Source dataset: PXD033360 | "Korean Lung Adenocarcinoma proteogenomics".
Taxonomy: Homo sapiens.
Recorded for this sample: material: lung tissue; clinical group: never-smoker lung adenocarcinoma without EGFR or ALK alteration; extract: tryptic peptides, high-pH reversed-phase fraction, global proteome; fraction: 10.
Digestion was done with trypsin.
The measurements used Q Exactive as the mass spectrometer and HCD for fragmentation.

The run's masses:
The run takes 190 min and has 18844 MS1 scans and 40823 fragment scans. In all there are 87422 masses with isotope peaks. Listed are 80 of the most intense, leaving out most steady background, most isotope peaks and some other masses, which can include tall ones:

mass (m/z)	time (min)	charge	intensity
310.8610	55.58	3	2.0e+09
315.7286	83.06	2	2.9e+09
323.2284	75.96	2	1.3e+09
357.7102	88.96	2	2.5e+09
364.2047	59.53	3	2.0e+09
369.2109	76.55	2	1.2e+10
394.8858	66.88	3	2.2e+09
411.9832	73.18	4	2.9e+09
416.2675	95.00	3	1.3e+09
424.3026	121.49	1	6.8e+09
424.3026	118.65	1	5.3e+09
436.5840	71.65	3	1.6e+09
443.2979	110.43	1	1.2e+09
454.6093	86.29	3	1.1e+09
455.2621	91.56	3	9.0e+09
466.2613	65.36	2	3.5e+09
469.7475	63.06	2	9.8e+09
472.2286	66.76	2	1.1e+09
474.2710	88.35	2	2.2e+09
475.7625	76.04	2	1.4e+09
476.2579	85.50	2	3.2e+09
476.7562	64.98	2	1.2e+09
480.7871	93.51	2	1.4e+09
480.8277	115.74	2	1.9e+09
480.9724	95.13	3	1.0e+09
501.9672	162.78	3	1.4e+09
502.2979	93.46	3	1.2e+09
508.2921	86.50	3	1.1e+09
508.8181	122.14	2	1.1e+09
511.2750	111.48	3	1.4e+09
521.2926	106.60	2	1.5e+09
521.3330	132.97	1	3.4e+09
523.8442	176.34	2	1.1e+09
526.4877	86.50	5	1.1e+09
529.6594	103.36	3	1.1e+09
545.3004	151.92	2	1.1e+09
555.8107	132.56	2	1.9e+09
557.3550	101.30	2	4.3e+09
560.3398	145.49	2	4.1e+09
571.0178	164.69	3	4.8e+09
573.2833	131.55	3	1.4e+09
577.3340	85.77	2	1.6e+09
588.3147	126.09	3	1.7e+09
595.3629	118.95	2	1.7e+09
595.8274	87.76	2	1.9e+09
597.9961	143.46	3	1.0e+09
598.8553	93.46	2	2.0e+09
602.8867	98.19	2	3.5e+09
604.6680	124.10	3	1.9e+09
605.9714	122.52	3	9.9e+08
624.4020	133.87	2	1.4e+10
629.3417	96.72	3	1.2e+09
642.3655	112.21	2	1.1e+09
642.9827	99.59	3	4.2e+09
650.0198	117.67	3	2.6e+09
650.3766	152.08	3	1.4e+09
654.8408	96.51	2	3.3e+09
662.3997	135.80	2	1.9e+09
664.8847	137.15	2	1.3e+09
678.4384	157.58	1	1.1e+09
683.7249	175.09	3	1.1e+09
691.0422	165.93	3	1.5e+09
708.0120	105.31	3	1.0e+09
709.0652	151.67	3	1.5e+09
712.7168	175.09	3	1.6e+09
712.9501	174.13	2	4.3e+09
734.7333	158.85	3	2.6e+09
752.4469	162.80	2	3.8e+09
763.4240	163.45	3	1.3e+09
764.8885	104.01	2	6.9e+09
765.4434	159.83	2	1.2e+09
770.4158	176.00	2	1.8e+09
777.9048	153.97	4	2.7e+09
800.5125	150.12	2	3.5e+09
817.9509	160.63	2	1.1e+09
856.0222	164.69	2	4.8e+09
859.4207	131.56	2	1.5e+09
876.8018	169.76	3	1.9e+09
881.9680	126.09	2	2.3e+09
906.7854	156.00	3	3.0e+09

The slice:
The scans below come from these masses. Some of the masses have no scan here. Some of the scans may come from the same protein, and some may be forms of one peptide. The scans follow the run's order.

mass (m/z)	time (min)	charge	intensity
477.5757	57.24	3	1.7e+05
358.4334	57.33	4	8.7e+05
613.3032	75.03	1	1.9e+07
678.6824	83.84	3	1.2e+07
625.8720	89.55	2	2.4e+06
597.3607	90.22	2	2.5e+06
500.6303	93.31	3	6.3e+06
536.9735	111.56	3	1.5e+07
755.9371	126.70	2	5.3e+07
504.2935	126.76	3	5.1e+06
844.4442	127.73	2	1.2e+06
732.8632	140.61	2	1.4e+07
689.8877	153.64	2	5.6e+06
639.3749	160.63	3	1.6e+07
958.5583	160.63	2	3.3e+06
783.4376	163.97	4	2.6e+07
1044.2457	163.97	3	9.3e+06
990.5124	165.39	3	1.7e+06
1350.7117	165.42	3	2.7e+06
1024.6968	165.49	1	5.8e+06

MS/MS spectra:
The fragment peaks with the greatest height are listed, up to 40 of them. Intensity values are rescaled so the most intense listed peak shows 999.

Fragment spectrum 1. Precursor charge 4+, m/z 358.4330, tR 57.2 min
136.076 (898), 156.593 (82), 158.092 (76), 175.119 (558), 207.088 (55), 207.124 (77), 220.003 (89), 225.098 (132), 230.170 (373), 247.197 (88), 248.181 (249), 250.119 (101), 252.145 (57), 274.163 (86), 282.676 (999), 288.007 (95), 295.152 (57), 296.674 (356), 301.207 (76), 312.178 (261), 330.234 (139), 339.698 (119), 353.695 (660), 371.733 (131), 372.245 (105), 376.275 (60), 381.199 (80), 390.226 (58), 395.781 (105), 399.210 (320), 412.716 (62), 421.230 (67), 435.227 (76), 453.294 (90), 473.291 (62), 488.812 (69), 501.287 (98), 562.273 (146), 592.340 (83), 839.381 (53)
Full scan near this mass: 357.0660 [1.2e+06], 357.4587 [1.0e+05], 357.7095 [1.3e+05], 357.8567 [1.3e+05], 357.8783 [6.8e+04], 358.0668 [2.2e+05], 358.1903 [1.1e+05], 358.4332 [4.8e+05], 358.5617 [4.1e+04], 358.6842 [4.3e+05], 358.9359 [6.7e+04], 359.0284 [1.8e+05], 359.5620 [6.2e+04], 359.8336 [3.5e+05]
Peptide call: (tmt)-QPHNYYSHR
Estimated confidence: near certain
Next best: nothing close
From: Laminin subunit beta-3 (LAMB3, Q13751)
Ions assigned:
* 136.076 = Y immonium
* 156.593 = y2 2+
* 158.092 = y1-NH3
* 175.119 = y1
* 207.088 = int SH-H2O
* 225.098 = int SH
* 230.170 = intact tag
* 295.152 = y2-NH3
* 296.674 = b3 2+
* 312.178 = y2
* 330.234 = a1
* 353.695 = b4 2+
* 381.199 = y3-H2O
* 399.210 = y3
* 435.227 = b5 2+
* 562.273 = y4
* 592.340 = b3
* 839.381 = y6

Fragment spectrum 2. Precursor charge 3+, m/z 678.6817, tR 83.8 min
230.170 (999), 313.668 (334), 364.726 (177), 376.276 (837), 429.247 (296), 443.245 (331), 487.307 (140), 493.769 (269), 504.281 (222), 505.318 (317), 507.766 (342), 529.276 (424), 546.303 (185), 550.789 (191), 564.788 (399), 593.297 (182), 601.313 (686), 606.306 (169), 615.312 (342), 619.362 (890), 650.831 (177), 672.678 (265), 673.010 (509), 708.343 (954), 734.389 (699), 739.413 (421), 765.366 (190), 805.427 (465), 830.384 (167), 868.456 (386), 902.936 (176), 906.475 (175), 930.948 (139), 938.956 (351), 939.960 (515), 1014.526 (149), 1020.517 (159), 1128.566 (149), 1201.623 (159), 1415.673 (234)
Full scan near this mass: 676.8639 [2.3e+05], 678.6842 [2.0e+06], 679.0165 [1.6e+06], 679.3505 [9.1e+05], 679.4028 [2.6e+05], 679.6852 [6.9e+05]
Peptide call: (tmt)-C(cam)RPLEENTADNEK(tmt)
Estimated confidence: near certain
Next best: nothing close
From: E3 SUMO-protein ligase RanBP2 (RANBP2, P49792)
Ions assigned:
* 230.170 = intact tag
* 313.668 = b3-NH3 2+
* 376.276 = y1
* 443.245 = b5 2+
* 487.307 = y2-H2O
* 505.318 = y2
* 507.766 = b6 2+
* 529.276 = b2-NH3
* 546.303 = b2
* 564.788 = b7 2+
* 606.306 = b8-H2O 2+
* 615.312 = b8 2+
* 619.362 = y3
* 650.831 = b9 2+
* 672.678 = p-H2O 3+
* 673.010 = p-NH3 3+
* 708.343 = b10 2+
* 734.389 = y4
* 739.413 = b4-NH3
* 765.366 = b11 2+
* 805.427 = y5
* 868.456 = b5-NH3
* 906.475 = y6
* 1014.526 = b6
* 1020.517 = y7
* 1128.566 = b7
* 1415.673 = b10

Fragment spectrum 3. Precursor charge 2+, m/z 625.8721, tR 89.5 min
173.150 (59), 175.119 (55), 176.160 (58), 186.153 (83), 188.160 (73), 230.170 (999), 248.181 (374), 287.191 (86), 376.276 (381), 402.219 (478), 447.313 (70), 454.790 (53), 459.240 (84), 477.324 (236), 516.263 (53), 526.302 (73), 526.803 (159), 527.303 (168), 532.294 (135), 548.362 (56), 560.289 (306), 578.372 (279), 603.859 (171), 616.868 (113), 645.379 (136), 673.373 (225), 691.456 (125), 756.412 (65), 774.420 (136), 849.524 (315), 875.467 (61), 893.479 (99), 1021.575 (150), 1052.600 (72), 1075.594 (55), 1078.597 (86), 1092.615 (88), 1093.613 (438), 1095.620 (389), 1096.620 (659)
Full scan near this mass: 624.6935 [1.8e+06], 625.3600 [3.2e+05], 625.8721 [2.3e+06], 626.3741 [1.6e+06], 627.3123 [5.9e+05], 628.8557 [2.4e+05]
Peptide call: (tmt)-GDGTITTK(tmt)
Estimated confidence: near certain
Next best: nothing close
From: Calmodulin-1 (CALM1, P0DP23)
Ions assigned:
* 230.170 = intact tag
* 287.191 = b1
* 376.276 = y1
* 402.219 = b2
* 459.240 = b3
* 477.324 = y2
* 532.294 = a4
* 560.289 = b4
* 578.372 = y3
* 616.868 = p-H2O 2+
* 645.379 = a5
* 673.373 = b5
* 691.456 = y4
* 756.412 = b6-H2O
* 774.420 = b6
* 849.524 = y6
* 875.467 = b7

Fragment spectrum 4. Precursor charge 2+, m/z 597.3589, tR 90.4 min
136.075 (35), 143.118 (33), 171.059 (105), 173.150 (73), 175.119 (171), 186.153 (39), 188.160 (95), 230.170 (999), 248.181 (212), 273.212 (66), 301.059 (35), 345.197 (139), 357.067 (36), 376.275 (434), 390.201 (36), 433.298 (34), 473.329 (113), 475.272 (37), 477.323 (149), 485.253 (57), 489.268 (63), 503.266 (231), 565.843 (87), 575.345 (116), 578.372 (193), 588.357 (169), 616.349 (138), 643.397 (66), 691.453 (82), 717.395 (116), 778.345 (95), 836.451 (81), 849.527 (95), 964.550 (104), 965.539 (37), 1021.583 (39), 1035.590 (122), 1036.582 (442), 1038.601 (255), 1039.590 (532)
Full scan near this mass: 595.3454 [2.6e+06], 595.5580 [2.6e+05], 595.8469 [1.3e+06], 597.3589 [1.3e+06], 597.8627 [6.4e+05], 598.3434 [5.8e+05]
Against scan 3, the neutral mass is about 57.03 Da lighter. Shared peaks include scan 3's y1, y2, y3, y4 and y6. Shifted by that mass: that scan's b2 to 345.197 (b1 here), b4 to 503.266 (b3 here), b5 to 616.349 (b4 here), b6 to 717.395 (b5 here).
Peptide call: (tmt)-DGTITTK(tmt)
Estimated confidence: near certain
Next best: nothing close
From: Calmodulin-1 (CALM1, P0DP23)
Ions assigned:
* 230.170 = intact tag
* 345.197 = b1
* 376.275 = y1
* 475.272 = a3
* 477.323 = y2
* 485.253 = b3-H2O
* 503.266 = b3
* 578.372 = y3
* 588.357 = p-H2O 2+
* 616.349 = b4
* 691.453 = y4
* 717.395 = b5
* 849.527 = y6

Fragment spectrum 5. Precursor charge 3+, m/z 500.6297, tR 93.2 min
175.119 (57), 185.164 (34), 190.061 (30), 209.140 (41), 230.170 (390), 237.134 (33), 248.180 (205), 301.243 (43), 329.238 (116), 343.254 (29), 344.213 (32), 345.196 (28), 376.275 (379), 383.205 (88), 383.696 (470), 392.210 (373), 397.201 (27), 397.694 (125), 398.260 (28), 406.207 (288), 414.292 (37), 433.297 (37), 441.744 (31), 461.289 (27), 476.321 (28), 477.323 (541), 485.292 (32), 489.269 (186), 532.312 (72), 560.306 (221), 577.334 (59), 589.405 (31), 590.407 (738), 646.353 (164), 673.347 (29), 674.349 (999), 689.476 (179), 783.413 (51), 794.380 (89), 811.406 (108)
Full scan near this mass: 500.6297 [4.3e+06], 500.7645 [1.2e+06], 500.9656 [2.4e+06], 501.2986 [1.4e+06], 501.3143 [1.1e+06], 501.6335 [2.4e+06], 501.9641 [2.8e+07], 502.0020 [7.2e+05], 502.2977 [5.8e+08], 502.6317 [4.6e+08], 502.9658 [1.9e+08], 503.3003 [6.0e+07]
Peptide call: (tmt)-VC(cam)ANHVITK(tmt)
Estimated confidence: near certain
Next best: nothing close
From: E3 SUMO-protein ligase RanBP2 (RANBP2, P49792)
Ions assigned:
* 209.140 = int HV-CO
* 230.170 = intact tag
* 237.134 = int HV
* 301.243 = a1
* 329.238 = b1
* 376.275 = y1
* 397.201 = b5-H2O 2+
* 397.694 = b5-NH3 2+
* 406.207 = b5 2+
* 477.323 = y2
* 489.269 = b2
* 532.312 = a3
* 560.306 = b3
* 590.407 = y3
* 646.353 = a4
* 674.349 = b4
* 689.476 = y4
* 783.413 = a5
* 794.380 = b5-NH3
* 811.406 = b5

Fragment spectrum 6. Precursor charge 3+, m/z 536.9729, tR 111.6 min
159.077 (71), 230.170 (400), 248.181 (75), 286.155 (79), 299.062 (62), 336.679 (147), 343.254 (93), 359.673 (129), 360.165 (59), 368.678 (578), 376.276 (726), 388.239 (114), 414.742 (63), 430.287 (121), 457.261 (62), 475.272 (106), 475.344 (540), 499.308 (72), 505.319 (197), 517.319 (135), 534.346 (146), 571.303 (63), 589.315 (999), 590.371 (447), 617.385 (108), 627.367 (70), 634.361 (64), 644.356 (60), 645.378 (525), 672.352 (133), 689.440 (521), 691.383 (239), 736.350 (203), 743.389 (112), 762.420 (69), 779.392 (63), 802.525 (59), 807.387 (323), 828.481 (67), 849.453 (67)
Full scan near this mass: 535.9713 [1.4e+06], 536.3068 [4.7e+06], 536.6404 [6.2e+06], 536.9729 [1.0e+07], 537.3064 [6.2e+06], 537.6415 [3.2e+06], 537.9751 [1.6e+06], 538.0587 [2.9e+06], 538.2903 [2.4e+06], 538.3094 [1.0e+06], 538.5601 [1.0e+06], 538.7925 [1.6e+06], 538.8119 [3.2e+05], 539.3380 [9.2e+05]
Peptide call: (tmt)-SASNM(ox)AIVDVK(tmt)
Estimated confidence: near certain
Next best: nothing close
From: Alpha-2-macroglobulin (A2M, P01023)
Ions assigned:
* 159.077 = int AS
* 230.170 = intact tag
* 376.276 = y1
* 388.239 = b2
* 457.261 = b3-H2O
* 475.272 = b3
* 475.344 = y2
* 571.303 = b4-H2O
* 589.315 = b4
* 590.371 = y3
* 672.352 = b5-CH4SO
* 689.440 = y4
* 736.350 = b5
* 743.389 = b6-CH4SO
* 779.392 = a6
* 802.525 = y5
* 807.387 = b6

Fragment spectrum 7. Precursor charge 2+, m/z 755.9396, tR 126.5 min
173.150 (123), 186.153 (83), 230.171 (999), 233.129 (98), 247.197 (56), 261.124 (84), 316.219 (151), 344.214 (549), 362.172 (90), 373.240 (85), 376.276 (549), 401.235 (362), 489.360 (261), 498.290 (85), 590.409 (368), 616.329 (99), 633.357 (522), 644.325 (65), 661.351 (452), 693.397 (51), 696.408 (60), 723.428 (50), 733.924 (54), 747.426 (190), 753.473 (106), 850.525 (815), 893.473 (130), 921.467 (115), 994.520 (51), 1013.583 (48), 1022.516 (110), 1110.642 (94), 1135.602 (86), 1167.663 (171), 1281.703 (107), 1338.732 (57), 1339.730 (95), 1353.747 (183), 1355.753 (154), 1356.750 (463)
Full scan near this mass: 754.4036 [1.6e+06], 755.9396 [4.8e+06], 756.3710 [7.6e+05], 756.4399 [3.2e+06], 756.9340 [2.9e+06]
Peptide call: (tmt)-NGPYPYTLK(tmt)
Estimated confidence: near certain
Next best: nothing close
From: Heterogeneous nuclear ribonucleoprotein L (HNRNPL, P14866)
Ions assigned:
* 230.171 = intact tag
* 233.129 = int PY-CO
* 261.124 = int PY
* 316.219 = a1
* 344.214 = b1
* 362.172 = int PYT
* 373.240 = a2
* 376.276 = y1
* 401.235 = b2
* 489.360 = y2
* 498.290 = b3
* 590.409 = y3
* 633.357 = a4
* 644.325 = b4-NH3
* 661.351 = b4
* 747.426 = p-NH3 2+
* 753.473 = y4
* 850.525 = y5
* 893.473 = a6
* 921.467 = b6
* 994.520 = a7
* 1013.583 = y6
* 1022.516 = b7
* 1110.642 = y7
* 1135.602 = b8
* 1167.663 = y8

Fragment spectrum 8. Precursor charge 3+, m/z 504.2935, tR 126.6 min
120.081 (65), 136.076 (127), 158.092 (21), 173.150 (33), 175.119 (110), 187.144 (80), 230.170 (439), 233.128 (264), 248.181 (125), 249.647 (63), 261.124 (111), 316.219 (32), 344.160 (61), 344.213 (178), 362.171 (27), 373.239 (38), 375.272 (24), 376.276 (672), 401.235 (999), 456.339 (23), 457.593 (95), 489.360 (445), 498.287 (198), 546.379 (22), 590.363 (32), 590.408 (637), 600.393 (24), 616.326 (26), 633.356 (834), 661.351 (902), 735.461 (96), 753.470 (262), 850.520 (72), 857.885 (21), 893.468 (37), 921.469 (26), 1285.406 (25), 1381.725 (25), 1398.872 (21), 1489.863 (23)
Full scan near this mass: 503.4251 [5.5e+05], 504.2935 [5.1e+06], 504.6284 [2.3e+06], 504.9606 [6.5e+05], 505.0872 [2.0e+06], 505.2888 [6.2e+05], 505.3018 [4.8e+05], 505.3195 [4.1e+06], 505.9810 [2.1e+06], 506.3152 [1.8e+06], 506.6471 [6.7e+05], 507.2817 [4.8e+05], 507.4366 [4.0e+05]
Same neutral mass as scan 7, in a different charge state and at about the same time. Shared peaks include that scan's b3, b4, b6, y1, y2, y3, y4 and y5.
Peptide call: (tmt)-NGPYPYTLK(tmt)
Estimated confidence: near certain
Next best: nothing close
From: Heterogeneous nuclear ribonucleoprotein L (HNRNPL, P14866)
Ions assigned:
* 136.076 = Y immonium
* 230.170 = intact tag
* 233.128 = int PY-CO
* 261.124 = int PY
* 316.219 = a1
* 344.160 = int PYT-H2O
* 344.213 = b1
* 362.171 = int PYT
* 373.239 = a2
* 376.276 = y1
* 401.235 = b2
* 489.360 = y2
* 498.287 = b3
* 590.408 = y3
* 633.356 = a4
* 661.351 = b4
* 735.461 = y4-H2O
* 753.470 = y4
* 850.520 = y5
* 893.468 = a6
* 921.469 = b6

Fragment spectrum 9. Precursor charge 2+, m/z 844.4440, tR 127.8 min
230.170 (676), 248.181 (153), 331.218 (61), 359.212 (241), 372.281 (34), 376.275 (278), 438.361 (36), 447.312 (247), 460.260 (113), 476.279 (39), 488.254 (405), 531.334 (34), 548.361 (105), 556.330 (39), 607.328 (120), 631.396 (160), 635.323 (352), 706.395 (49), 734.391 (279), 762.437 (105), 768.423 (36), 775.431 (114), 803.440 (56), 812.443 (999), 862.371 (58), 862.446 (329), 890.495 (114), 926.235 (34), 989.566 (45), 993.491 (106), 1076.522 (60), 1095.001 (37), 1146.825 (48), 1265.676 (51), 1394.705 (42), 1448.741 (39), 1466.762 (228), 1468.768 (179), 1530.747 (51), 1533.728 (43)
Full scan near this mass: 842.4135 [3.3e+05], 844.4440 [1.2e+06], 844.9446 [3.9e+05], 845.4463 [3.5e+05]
Peptide call: (tmt)-EEFVQMM(ox)TAK(tmt)
Estimated confidence: very likely
Next best: (tmt)-EEFVQM(ox)MTAK(tmt) (long shot)
From: Calmodulin-1 (CALM1, P0DP23)
Ions assigned for the leading candidate:
* 230.170 = intact tag
* 331.218 = a1
* 359.212 = b1
* 376.275 = y1
* 447.312 = y2
* 460.260 = a2
* 488.254 = b2
* 531.334 = y3-NH3
* 548.361 = y3
* 607.328 = a3
* 631.396 = y4-CH4SO
* 635.323 = b3
* 706.395 = a4
* 734.391 = b4
* 762.437 = y5-CH4SO
* 812.443 = p-CH4SO 2+
* 862.446 = b5
* 890.495 = y6-CH4SO
* 989.566 = y7-CH4SO
* 993.491 = b6
* 1076.522 = b7-CH4SO
* 1265.676 = y9-CH4SO

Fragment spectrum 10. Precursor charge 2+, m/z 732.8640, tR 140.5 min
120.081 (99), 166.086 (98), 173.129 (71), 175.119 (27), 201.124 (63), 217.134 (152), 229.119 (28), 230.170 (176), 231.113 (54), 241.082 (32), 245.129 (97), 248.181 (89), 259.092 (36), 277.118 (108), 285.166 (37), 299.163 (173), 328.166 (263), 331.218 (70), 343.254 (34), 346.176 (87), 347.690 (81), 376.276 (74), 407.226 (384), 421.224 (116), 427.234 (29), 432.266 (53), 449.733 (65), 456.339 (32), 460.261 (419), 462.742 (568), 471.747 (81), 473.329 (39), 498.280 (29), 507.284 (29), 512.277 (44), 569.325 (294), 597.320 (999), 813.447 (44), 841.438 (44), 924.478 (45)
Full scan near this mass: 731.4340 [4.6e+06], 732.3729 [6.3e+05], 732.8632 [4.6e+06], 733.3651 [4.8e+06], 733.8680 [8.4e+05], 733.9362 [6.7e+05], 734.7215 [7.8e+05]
Peptide call: (tmt)-TEHPFTVEEF
Estimated confidence: near certain
Next best: nothing close
From: Alpha-2-macroglobulin (A2M, P01023)
Ions assigned:
* 120.081 = F immonium
* 166.086 = y1
* 173.129 = int TV-CO
* 201.124 = int TV
* 217.134 = int PF-CO
* 229.119 = int VE
* 230.170 = intact tag
* 241.082 = int EE-H2O
* 245.129 = int PF
* 259.092 = int EE
* 277.118 = y2-H2O
* 328.166 = int PFT-H2O
* 331.218 = b1
* 346.176 = int PFT
* 421.224 = b5 2+
* 432.266 = a2
* 460.261 = b2
* 462.742 = b6-H2O 2+
* 471.747 = b6 2+
* 512.277 = b7-H2O 2+
* 569.325 = a3
* 597.320 = b3
* 813.447 = a5
* 841.438 = b5
* 924.478 = b6-H2O

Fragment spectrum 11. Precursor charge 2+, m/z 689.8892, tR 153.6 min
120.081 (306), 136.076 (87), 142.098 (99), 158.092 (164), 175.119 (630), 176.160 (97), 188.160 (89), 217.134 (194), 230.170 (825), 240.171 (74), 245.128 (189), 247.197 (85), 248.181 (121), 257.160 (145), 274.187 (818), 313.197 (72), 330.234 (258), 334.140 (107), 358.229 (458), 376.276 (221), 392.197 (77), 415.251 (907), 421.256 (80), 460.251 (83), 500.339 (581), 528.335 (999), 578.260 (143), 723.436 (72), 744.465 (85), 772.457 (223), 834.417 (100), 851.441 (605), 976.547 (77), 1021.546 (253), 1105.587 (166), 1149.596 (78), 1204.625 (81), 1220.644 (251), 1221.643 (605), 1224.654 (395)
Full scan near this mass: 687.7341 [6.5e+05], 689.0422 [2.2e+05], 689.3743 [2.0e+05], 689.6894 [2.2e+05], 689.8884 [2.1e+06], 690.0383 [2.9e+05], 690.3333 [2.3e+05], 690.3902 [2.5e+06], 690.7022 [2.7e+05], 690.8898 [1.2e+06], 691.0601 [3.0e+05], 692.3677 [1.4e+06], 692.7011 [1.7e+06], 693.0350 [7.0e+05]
Peptide call: (tmt)-QGIPFFGQ(deam)VR
Estimated confidence: near certain
Next best: nothing close
From: Alpha-2-macroglobulin (A2M, P01023)
Ions assigned:
* 120.081 = F immonium
* 158.092 = y1-NH3
* 175.119 = y1
* 217.134 = int PF-CO
* 230.170 = intact tag
* 245.128 = int PF
* 257.160 = y2-NH3
* 274.187 = y2
* 330.234 = a1
* 334.140 = int FGQ(deam)
* 358.229 = b1
* 392.197 = int PFF
* 415.251 = b2
* 460.251 = y4
* 500.339 = a3
* 528.335 = b3
* 578.260 = int PFFGQ(deam)
* 744.465 = a5
* 772.457 = b5
* 834.417 = y7-NH3
* 851.441 = y7
* 976.547 = b7
* 1021.546 = y9
* 1105.587 = b8

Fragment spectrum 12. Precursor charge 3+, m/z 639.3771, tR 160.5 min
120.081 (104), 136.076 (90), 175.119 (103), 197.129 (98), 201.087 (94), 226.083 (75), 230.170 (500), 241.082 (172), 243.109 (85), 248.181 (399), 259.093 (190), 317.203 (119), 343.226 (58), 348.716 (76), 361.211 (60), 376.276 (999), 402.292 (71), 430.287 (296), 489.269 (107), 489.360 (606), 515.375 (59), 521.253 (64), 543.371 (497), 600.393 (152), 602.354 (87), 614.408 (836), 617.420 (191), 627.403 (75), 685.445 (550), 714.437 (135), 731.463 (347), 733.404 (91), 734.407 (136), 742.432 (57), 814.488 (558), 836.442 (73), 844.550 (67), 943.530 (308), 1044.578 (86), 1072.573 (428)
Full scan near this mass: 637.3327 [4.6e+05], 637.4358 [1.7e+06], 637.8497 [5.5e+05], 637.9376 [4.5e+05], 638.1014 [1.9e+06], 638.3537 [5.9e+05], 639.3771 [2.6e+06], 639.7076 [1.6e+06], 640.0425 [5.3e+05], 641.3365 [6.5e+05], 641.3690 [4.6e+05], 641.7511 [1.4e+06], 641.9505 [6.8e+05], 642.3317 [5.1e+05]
Peptide call: (tmt)-SLLAAEEEINQLK(tmt)
Estimated confidence: near certain
Next best: nothing close
From: Mitochondria-eating protein (SPATA18, Q8TC71)
Ions assigned:
* 201.087 = int AE
* 230.170 = intact tag
* 241.082 = int EE-H2O
* 243.109 = int NQ
* 259.093 = int EE
* 317.203 = b1
* 376.276 = y1
* 402.292 = a2
* 430.287 = b2
* 489.360 = y2
* 515.375 = a3
* 543.371 = b3
* 600.393 = y3-NH3
* 614.408 = b4
* 617.420 = y3
* 685.445 = b5
* 714.437 = y4-NH3
* 731.463 = y4
* 814.488 = b6
* 844.550 = y5
* 943.530 = b7
* 1044.578 = a8
* 1072.573 = b8

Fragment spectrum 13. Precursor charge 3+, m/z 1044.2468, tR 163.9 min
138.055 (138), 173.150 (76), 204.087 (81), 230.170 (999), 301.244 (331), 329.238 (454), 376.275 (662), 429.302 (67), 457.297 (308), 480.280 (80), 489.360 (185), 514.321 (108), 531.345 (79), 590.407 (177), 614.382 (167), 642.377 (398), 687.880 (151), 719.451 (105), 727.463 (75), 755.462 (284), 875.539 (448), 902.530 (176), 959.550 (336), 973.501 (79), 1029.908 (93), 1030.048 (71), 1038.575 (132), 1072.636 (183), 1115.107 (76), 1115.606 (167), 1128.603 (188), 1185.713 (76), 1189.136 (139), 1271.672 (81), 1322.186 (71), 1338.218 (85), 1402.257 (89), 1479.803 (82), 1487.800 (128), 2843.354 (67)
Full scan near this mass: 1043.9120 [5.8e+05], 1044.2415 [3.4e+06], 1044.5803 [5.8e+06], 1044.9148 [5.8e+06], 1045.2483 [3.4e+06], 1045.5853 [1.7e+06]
Peptide call: (tmt)-VQGQLFGILTAAAQEGGRNDGVETIK(tmt)
Estimated confidence: near certain
Next best: nothing close
From: Mitochondria-eating protein (SPATA18, Q8TC71)
Ions assigned:
* 230.170 = intact tag
* 301.244 = a1
* 329.238 = b1
* 376.275 = y1
* 429.302 = a2
* 457.297 = b2
* 489.360 = y2
* 514.321 = b3
* 590.407 = y3
* 614.382 = a4
* 642.377 = b4
* 687.880 = y11 2+
* 719.451 = y4
* 727.463 = a5
* 755.462 = b5
* 875.539 = y6
* 902.530 = b6
* 959.550 = b7
* 1030.048 = y18 2+
* 1038.575 = p-NH3 3+
* 1072.636 = b8
* 1115.107 = y20 2+
* 1115.606 = y20 2+ isotope
* 1128.603 = b20 2+
* 1185.713 = b9

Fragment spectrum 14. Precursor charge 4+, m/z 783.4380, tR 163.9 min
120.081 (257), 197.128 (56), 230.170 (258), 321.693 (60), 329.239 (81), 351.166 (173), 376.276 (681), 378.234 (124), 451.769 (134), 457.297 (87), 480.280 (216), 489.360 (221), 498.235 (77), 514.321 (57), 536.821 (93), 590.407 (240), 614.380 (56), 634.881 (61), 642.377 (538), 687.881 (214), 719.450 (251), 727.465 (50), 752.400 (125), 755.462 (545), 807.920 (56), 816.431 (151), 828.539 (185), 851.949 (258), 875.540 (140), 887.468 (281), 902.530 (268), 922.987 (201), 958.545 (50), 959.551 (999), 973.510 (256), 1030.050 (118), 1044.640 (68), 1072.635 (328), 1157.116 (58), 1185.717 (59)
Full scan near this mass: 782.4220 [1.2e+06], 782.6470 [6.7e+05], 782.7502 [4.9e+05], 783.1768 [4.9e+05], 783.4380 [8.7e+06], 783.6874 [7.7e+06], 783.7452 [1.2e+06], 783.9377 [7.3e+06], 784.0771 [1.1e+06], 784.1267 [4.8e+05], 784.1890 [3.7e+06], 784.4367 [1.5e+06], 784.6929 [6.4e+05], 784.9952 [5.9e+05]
The same neutral mass as scan 13, at another charge and at about the same time. Shared peaks include that scan's b9, y1, y2, y3, y4, y6, y11 2+ and y18 2+.
Peptide call: (tmt)-VQGQLFGILTAAAQEGGRNDGVETIK(tmt)
Estimated confidence: near certain
Next best: nothing close
From: Mitochondria-eating protein (SPATA18, Q8TC71)
Ions assigned:
* 120.081 = F immonium
* 230.170 = intact tag
* 329.239 = b1
* 376.276 = y1
* 457.297 = b2
* 489.360 = y2
* 514.321 = b3
* 590.407 = y3
* 614.380 = a4
* 642.377 = b4
* 687.881 = y11 2+
* 719.450 = y4
* 727.465 = a5
* 752.400 = y12 2+
* 755.462 = b5
* 807.920 = y13-NH3 2+
* 816.431 = y13 2+
* 851.949 = y14 2+
* 875.540 = y6
* 887.468 = y15 2+
* 902.530 = b6
* 922.987 = y16 2+
* 959.551 = b7
* 973.510 = y17 2+
* 1030.050 = y18 2+
* 1044.640 = a8
* 1072.635 = b8
* 1157.116 = b21 2+
* 1185.717 = b9

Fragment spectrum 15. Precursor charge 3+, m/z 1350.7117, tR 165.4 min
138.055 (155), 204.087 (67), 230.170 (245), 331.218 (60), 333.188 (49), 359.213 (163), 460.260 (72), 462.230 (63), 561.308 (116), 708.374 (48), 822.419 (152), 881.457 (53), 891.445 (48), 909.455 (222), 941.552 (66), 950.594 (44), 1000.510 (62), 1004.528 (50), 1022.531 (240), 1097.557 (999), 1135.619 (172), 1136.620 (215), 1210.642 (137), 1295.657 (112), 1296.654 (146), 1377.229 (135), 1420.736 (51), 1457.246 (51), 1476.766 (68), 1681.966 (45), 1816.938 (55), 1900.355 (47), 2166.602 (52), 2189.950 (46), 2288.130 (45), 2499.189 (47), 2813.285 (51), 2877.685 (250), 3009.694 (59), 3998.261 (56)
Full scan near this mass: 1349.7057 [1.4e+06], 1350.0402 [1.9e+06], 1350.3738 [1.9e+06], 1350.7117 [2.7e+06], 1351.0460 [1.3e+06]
Peptide call: (tmt)-ETTFNSLLC(cam)PSGGEVSEELSLK(tmt)LPPNVVEESAR selected as M+3
Estimated confidence: very likely
Next best: nothing close
From: Alpha-2-macroglobulin (A2M, P01023)
Ions assigned:
* 230.170 = intact tag
* 331.218 = a1
* 333.188 = y3
* 359.213 = b1
* 460.260 = b2
* 462.230 = y4
* 561.308 = b3
* 708.374 = b4
* 822.419 = b5
* 881.457 = a6
* 891.445 = b6-H2O
* 909.455 = b6
* 1000.510 = y9
* 1004.528 = b7-H2O
* 1022.531 = b7
* 1097.557 = y10
* 1135.619 = b8
* 1136.620 = b8 isotope
* 1210.642 = y11
* 1295.657 = b9
* 1296.654 = b9 isotope

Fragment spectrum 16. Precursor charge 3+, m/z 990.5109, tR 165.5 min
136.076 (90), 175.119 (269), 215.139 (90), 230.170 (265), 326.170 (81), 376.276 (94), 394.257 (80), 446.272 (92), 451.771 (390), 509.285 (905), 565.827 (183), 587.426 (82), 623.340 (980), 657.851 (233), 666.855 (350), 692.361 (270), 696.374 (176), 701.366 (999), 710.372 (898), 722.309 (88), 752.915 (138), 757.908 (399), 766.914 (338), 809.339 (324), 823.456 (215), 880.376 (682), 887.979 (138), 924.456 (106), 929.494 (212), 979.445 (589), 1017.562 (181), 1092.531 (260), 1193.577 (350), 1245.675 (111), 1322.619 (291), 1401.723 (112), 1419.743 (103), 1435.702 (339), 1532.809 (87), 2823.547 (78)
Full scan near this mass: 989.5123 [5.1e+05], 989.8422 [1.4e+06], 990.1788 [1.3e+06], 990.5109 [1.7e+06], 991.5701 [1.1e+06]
Peptide call: (tmt)-K(tmt)AEDDIDSSILETLVASC(cam)C(cam)NLR selected as M+2
Estimated confidence: near certain
Next best: nothing close
From: F-box/LRR-repeat protein 18 (FBXL18, Q96ME1)
Ions assigned:
* 175.119 = y1
* 215.139 = int TL
* 230.170 = intact tag
* 394.257 = b3 2+
* 451.771 = b4 2+
* 509.285 = b5 2+
* 565.827 = b6 2+
* 587.426 = b1
* 623.340 = b7 2+
* 657.851 = b8-H2O 2+
* 666.855 = b8 2+
* 701.366 = b9-H2O 2+
* 710.372 = b9 2+
* 722.309 = y5
* 757.908 = b10-H2O 2+
* 766.914 = b10 2+
* 809.339 = y6
* 823.456 = b11 2+
* 880.376 = y7
* 887.979 = b12 2+
* 929.494 = b13-H2O 2+
* 979.445 = y8
* 1017.562 = b5
* 1092.531 = y9
* 1193.577 = y10
* 1245.675 = b7
* 1322.619 = y11
* 1401.723 = b9-H2O
* 1419.743 = b9
* 1435.702 = y12
* 1532.809 = b10

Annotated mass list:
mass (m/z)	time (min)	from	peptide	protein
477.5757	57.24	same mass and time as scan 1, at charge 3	(tmt)-QPHNYYSHR	LAMB3
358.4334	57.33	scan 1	(tmt)-QPHNYYSHR	LAMB3
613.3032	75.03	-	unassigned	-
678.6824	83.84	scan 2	(tmt)-C(cam)RPLEENTADNEK(tmt)	RANBP2
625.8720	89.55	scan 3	(tmt)-GDGTITTK(tmt)	CALM1
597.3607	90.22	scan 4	(tmt)-DGTITTK(tmt)	CALM1
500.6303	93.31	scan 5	(tmt)-VC(cam)ANHVITK(tmt)	RANBP2
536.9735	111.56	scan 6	(tmt)-SASNM(ox)AIVDVK(tmt)	A2M
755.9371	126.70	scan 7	(tmt)-NGPYPYTLK(tmt)	HNRNPL
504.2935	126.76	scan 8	(tmt)-NGPYPYTLK(tmt)	HNRNPL
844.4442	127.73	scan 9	(tmt)-EEFVQMM(ox)TAK(tmt) (site uncertain)	CALM1
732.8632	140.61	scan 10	(tmt)-TEHPFTVEEF	A2M
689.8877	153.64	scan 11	(tmt)-QGIPFFGQ(deam)VR	A2M
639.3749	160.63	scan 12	(tmt)-SLLAAEEEINQLK(tmt)	SPATA18
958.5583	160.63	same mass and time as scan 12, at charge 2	(tmt)-SLLAAEEEINQLK(tmt)	SPATA18
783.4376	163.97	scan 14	(tmt)-VQGQLFGILTAAAQEGGRNDGVETIK(tmt)	SPATA18
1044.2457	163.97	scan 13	(tmt)-VQGQLFGILTAAAQEGGRNDGVETIK(tmt)	SPATA18
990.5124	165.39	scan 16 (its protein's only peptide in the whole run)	(tmt)-K(tmt)AEDDIDSSILETLVASC(cam)C(cam)NLR selected as M+2	FBXL18 (rests on one peptide)
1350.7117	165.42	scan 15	(tmt)-ETTFNSLLC(cam)PSGGEVSEELSLK(tmt)LPPNVVEESAR selected as M+3	A2M
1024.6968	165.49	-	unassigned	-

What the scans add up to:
- Scans 2 and 5: 2 peptides of E3 SUMO-protein ligase RanBP2 (RANBP2, P49792). These scans cover residues 2696-2708 and 2981-2989 of its 3224 residues.
- Scans 3, 4 and 9: 3 peptides of Calmodulin-1 (CALM1, P0DP23). These scans cover residues 24-31 and 140-149 of its 149 residues.
- Scans 6, 10, 11 and 15: 4 peptides of Alpha-2-macroglobulin (A2M, P01023). These scans cover residues 215-224, 361-370, 913-945 and 1374-1384 of its 1474 residues.
- Scans 12, 13 and 14: 2 peptides of Mitochondria-eating protein (SPATA18, Q8TC71). These scans cover residues 50-75 and 159-171 of its 538 residues.